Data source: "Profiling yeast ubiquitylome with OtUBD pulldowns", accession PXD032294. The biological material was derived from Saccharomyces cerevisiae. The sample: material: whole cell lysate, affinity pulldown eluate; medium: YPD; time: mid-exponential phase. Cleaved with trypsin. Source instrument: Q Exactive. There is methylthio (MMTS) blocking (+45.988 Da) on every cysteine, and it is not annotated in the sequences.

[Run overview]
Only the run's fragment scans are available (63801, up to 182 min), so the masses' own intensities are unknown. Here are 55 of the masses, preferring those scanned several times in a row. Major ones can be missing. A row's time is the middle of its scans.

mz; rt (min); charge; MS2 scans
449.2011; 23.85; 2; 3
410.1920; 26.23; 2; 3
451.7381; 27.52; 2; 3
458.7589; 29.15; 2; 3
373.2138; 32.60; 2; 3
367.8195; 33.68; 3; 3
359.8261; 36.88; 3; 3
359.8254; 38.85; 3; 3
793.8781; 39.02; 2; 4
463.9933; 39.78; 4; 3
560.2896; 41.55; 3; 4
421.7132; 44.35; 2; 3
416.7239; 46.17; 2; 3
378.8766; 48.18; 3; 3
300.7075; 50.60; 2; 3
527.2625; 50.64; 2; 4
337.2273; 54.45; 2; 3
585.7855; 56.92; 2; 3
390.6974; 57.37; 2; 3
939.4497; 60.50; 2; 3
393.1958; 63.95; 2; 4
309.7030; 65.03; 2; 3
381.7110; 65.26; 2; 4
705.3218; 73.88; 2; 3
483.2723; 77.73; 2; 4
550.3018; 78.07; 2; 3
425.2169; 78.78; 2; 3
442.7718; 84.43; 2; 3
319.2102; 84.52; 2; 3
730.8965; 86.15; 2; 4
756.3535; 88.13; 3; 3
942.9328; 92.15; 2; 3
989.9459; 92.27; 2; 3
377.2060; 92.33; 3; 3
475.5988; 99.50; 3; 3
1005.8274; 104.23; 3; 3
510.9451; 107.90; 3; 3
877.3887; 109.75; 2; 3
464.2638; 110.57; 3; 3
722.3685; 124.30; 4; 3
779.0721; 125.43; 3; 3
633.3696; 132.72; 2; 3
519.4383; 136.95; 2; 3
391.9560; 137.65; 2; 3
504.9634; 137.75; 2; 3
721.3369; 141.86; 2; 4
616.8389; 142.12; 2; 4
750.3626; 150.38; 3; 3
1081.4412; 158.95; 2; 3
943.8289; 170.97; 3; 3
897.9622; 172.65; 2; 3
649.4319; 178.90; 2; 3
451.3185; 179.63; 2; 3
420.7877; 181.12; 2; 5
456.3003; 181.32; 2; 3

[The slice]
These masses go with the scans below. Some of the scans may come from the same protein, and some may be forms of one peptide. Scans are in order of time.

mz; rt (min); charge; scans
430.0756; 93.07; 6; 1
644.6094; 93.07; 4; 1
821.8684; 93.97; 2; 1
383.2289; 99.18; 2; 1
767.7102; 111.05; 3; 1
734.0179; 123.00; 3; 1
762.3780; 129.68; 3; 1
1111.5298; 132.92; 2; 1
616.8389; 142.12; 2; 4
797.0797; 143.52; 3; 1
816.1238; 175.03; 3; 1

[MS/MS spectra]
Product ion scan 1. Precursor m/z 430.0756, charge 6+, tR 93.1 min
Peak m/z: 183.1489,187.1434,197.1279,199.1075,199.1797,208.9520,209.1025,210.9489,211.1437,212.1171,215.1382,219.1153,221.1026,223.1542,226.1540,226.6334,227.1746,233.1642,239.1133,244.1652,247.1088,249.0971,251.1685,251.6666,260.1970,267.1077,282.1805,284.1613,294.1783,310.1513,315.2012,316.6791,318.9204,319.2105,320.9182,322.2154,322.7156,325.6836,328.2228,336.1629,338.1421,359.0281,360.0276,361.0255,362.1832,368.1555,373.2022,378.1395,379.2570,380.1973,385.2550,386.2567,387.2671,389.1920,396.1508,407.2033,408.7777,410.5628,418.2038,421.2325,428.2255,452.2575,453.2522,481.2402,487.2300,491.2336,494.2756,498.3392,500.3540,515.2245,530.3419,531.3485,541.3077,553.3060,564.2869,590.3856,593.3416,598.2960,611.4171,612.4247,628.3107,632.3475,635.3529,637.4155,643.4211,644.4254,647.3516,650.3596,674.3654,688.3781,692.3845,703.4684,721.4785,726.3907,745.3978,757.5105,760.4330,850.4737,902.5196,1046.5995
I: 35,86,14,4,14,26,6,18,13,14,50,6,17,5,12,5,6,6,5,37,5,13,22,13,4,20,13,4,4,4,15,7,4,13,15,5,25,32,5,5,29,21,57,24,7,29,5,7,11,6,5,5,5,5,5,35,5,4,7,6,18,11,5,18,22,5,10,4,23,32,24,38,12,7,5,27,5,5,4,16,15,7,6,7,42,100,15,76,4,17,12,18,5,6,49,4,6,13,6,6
Rank 1: FTEHIPLALQNHKPVSIPTHAPK
Reliability: good
Source protein: Nucleolar complex protein 14 (NOP14, Q99207)
Annotated peaks:
y2-18 226.15
y4^2 226.63
y2 244.17
y8^3 284.16
y3 315.20
y6-18^2 316.68
y6^2 325.68
y4 452.26
a4 487.23
b4 515.22
y5 553.31
b5 628.31
y6-18 632.35
y6 650.36
y8 850.47
y10 1046.60

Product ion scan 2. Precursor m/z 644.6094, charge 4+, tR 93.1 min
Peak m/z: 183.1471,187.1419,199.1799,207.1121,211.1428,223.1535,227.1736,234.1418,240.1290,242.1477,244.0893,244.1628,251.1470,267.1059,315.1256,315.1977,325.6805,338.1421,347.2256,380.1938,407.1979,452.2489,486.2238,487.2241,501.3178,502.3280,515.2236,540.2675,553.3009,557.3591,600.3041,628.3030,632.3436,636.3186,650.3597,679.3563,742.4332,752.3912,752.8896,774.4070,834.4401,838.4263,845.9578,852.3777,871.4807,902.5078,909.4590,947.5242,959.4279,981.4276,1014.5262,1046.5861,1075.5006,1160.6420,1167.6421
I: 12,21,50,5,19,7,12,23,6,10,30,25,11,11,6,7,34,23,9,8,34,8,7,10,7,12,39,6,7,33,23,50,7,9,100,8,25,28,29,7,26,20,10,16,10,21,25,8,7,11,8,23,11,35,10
Same neutral mass as scan 1, at another charge and at about the same time. Recurring here: that scan's b5, y2, y3, y4, y5, y6, y6^2 and y10.
Rank 1: FTEHIPLALQNHKPVSIPTHAPK
Reliability: good
Source protein: Nucleolar complex protein 14 (NOP14, Q99207)
Annotated peaks:
y2 244.16
y3 315.20
y6^2 325.68
int(PTHA) 407.20
y4 452.25
a4 487.22
b4 515.22
y5 553.30
a5 600.30
b5 628.30
y6-18 632.34
y6 650.36
b7 838.43
b8 909.46
y10 1046.59

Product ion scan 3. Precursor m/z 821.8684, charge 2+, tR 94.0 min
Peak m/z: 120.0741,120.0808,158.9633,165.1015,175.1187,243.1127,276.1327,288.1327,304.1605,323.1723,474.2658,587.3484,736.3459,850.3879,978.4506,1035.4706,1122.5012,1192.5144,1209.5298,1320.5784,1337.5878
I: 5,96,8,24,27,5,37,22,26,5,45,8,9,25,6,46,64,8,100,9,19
Rank 1: GTFQSSGQNCIGIER
Reliability: firm
Source protein: Putative aldehyde dehydrogenase-like protein YHR039C (MSC7, P38694)
Annotated peaks:
imm F 120.08
y1 175.12
int(FQ) 276.13
b3-18 288.13
y2 304.16
y4 474.27
y5 587.35
y6 736.35
y7 850.39
y8 978.45
y9 1035.47
y10 1122.50
y11-17 1192.51
y11 1209.53
y12 1337.59

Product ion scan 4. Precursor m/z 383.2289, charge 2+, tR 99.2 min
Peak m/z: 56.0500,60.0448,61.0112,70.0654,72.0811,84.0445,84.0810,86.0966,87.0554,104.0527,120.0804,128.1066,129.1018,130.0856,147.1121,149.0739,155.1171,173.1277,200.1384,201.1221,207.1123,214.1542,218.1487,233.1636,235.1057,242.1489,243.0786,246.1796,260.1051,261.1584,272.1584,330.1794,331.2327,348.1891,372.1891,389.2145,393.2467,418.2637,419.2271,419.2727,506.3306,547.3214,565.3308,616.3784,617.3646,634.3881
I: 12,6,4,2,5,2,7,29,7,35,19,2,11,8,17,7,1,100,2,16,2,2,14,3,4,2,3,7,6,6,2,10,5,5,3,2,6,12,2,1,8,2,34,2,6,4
Rank 1: SLFSLAK
Reliability: firm
Source protein: Putative aldehyde dehydrogenase-like protein YHR039C (MSC7, P38694)
Annotated peaks:
a1 60.04
imm K-17 84.08
imm L/I 86.10
imm F 120.08
y1-18 129.10
y1-17 130.09
y1 147.11
a2 173.13
y2-18 200.14
b2 201.12
int(FS-28) 207.11
y2 218.15
int(LF-28) 233.16
int(FS) 235.11
int(LF) 261.16
int(SLA) 272.16
b3-18 330.18
y3 331.23
b3 348.19
y4 418.26
int(FSLA) 419.23
y5-18 547.32
y5 565.33

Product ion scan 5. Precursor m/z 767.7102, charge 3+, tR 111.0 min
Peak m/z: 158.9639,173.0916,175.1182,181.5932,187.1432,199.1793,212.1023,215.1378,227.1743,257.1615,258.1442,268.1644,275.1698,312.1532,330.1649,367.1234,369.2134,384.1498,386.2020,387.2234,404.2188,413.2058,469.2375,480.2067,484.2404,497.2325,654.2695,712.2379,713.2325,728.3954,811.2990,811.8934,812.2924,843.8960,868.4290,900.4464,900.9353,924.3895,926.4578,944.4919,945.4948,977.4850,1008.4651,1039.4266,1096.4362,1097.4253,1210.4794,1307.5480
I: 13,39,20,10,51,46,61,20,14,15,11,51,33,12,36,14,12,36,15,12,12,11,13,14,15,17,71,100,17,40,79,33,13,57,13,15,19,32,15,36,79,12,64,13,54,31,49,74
Rank 1: ATLTDLPERWENM(+15.99)PNLEQK
Reliability: good
Source protein: Cytochrome c oxidase subunit 5B, mitochondrial (COX5B, P00425)
Annotated peaks:
b2 173.09
y2-18 257.16
y2-17 258.14
b3-18 268.16
y2 275.17
int(LTD-18) 312.15
int(LTD) 330.16
b4-18 369.21
y3-18 386.20
b4 387.22
y3 404.22
b5-18 484.24
y6 728.40
y13-64^2 811.89
y13^2 843.90
y14^2 900.45
y16^2 1008.47

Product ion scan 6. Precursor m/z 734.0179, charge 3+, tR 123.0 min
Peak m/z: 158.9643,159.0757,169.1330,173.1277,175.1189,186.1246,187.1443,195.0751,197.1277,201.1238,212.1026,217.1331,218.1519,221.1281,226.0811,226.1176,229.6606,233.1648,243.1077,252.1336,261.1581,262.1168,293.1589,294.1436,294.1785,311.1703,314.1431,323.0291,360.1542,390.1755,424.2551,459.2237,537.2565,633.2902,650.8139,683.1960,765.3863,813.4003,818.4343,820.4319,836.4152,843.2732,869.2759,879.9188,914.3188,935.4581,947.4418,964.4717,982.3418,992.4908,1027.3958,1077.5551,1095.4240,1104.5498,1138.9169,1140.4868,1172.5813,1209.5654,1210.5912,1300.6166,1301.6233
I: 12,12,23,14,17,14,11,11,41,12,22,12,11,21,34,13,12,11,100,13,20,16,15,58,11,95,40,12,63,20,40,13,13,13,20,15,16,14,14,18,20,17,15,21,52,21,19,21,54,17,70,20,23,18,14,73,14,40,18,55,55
Rank 1: NQAQPFDVPHMN(+0.98)GLLSDTSK
Reliability: good
Source protein: Protein PDC2 (PDC2, P32896)
Annotated peaks:
b2-17 226.08
b2 243.11
b3 314.14
int(PFD) 360.15
y9-18^2 459.22
y5 537.26
b11^2 633.29
y12^2 650.81
y8 820.43
y16^2 879.92
y9 935.46
y12 1300.62
y12+i 1301.62

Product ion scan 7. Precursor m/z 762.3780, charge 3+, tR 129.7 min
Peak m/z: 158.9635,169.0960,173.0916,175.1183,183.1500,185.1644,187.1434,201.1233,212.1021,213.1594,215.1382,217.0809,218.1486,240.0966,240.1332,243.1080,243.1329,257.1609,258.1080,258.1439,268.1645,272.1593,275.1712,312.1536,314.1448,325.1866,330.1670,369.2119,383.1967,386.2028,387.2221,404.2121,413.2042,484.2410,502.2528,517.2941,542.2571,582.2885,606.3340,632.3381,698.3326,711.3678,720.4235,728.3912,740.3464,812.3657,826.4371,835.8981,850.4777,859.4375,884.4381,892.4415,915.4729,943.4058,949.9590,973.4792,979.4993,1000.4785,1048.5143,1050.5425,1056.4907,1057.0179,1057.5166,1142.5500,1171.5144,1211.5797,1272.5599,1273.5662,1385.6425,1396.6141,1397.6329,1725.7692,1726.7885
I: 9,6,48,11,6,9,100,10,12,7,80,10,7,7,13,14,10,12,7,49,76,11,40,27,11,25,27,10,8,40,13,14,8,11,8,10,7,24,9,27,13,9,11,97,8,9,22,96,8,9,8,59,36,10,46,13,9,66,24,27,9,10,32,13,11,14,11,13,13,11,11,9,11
Compared with scan 5, the neutral mass is about 16.00 Da lighter. Shared peaks include scan 5's b2, b4, y2, y3 and y6. Moved by the same mass, divided by the ion's charge: scan 5's y13^2 to 835.90, y14^2 to 892.44, y16^2 to 1000.48.
Rank 1: ATLTDLPERWENMPNLEQK
Reliability: firm
Source protein: Cytochrome c oxidase subunit 5B, mitochondrial (COX5B, P00425)
Annotated peaks:
b2 173.09
int(TL-28) 187.14
int(PN) 212.10
int(TL) 215.14
int(TD) 217.08
int(EQ-18) 240.10
int(LE) 243.13
y2-18 257.16
int(EQ) 258.11
y2-17 258.14
b3-18 268.16
y2 275.17
int(LTD-18) 312.15
int(PNL) 325.19
int(LTD) 330.17
b4-18 369.21
y3-18 386.20
b4 387.22
y3 404.21
b5-18 484.24
b5 502.25
y4 517.29
int(PNLEQ) 582.29
y6-17 711.37
y6 728.39
int(PERWEN) 812.37
y13^2 835.90
y7 859.44
y14^2 892.44
y15^2 949.96
y8 973.48
y16^2 1000.48
y17-17^2 1048.51
y17^2 1057.02

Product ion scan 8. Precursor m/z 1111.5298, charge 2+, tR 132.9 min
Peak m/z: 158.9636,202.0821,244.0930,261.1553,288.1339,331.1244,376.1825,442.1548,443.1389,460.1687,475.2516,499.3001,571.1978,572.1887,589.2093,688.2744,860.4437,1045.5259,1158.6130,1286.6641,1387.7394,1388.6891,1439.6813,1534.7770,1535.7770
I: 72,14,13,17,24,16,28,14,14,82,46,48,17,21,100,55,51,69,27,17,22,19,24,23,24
Rank 1: (+42.01)-SSNEEVFTQINATANVVDNK
Reliability: firm
Source protein: ER membrane protein complex subunit 6 (EMC6, Q12431)
Annotated peaks:
int(SN) 202.08
int(NE) 244.09
y2 261.16
b3 331.12
y3 376.18
b4-18 442.15
b4-17 443.14
b4 460.17
y4 475.25
b5-18 571.20
b5-17 572.19
b5 589.21
b6 688.27
y8 860.44
y10 1045.53
y11 1158.61
y12 1286.66
y13 1387.74
y14 1534.78
y14+i 1535.78

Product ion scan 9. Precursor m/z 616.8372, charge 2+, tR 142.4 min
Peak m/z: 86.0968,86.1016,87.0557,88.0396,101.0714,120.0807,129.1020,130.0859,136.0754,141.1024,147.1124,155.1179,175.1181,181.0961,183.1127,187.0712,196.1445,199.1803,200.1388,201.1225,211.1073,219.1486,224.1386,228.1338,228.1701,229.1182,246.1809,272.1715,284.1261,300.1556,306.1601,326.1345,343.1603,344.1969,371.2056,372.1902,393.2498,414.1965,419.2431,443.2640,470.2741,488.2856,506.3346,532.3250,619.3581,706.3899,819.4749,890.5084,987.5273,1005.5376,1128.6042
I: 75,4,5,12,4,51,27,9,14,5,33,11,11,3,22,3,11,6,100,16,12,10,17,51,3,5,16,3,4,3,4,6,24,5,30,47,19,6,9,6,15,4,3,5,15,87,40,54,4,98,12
Rank 1: NLDALSSIIMR
Reliability: firm
Source protein: Putative aldehyde dehydrogenase-like protein YHR039C (MSC7, P38694)
Annotated peaks:
imm L/I 86.10
a1 87.06
imm D 88.04
y1 175.12
int(LS-18) 183.11
int(DA) 187.07
a2 200.14
int(LS) 201.12
b2-17 211.11
b2 228.13
int(LD) 229.12
int(LDA) 300.16
y2 306.16
b3-17 326.13
b3 343.16
b4 414.20
y3 419.24
y4 532.33
y5 619.36
y6 706.39
y7 819.47
y8 890.51
y9-18 987.53
y9 1005.54

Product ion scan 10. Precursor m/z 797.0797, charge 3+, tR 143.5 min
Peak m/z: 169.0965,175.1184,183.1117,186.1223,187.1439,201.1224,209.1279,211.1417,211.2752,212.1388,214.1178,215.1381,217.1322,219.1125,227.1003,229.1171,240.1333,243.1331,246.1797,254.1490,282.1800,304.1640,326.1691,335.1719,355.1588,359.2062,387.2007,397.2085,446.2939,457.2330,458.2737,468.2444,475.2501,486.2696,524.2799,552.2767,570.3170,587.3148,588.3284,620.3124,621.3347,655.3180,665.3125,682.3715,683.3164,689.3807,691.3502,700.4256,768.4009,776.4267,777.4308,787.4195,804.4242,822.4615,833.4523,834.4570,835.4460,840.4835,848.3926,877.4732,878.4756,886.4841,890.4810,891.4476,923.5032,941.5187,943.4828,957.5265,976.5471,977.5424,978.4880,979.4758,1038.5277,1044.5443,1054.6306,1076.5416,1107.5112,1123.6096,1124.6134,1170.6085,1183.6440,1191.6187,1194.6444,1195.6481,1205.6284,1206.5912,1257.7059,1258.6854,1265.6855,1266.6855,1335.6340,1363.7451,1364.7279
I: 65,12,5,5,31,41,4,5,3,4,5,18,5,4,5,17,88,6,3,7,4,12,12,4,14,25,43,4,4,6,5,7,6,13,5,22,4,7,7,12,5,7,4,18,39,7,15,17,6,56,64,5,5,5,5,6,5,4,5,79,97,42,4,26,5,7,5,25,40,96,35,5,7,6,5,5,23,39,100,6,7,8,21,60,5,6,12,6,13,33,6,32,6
Rank 1: no confident match

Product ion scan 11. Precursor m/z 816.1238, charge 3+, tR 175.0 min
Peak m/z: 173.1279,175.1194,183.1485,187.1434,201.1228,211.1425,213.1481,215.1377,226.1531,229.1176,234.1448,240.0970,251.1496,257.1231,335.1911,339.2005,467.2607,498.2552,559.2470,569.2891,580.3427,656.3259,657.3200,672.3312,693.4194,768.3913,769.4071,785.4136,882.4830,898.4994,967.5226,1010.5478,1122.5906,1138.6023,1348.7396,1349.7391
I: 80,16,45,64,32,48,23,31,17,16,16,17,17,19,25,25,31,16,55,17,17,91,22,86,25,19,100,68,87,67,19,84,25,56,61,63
Rank 1: SLPAFNEIILPIQQLLSAYTSK
Reliability: firm
Source protein: Nucleolar complex protein 14 (NOP14, Q99207)
Annotated peaks:
a2 173.13
int(LP-28) 183.15
b2 201.12
int(LP) 211.14
y2 234.14
int(QQ) 257.12
y3 335.19
int(PIQ) 339.20
int(PIQQ) 467.26
y4 498.26
int(PAFNE) 559.25
y5 569.29
int(PIQQL) 580.34
y6 656.33
int(PAFNEI) 672.33
y7 769.41
y8 882.48
b9-18 967.52
y9 1010.55
y10 1138.60
y12 1348.74
y12+i 1349.74

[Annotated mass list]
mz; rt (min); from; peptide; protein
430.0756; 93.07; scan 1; FTEHIPLALQNHKPVSIPTHAPK; NOP14
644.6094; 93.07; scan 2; FTEHIPLALQNHKPVSIPTHAPK; NOP14
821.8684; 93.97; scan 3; GTFQSSGQNCIGIER; MSC7
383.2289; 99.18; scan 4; SLFSLAK; MSC7
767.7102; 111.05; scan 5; ATLTDLPERWENM(+15.99)PNLEQK; COX5B
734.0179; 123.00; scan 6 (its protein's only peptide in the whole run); NQAQPFDVPHMN(+0.98)GLLSDTSK; PDC2 (rests on one peptide)
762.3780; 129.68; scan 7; ATLTDLPERWENMPNLEQK; COX5B
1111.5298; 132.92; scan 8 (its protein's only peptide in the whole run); (+42.01)-SSNEEVFTQINATANVVDNK; EMC6 (rests on one peptide)
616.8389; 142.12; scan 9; NLDALSSIIMR; MSC7
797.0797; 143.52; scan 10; unknown; -
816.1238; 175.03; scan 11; SLPAFNEIILPIQQLLSAYTSK; NOP14

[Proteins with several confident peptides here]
- Scans 1, 2 and 11: 2 peptides of Nucleolar complex protein 14 (NOP14, Q99207). These scans cover residues 653-674 and 694-716 of its 810 residues.
- Scans 3, 4 and 9: 3 peptides of Putative aldehyde dehydrogenase-like protein YHR039C (MSC7, P38694). These scans cover residues 369-394 and 635-641 of its 644 residues.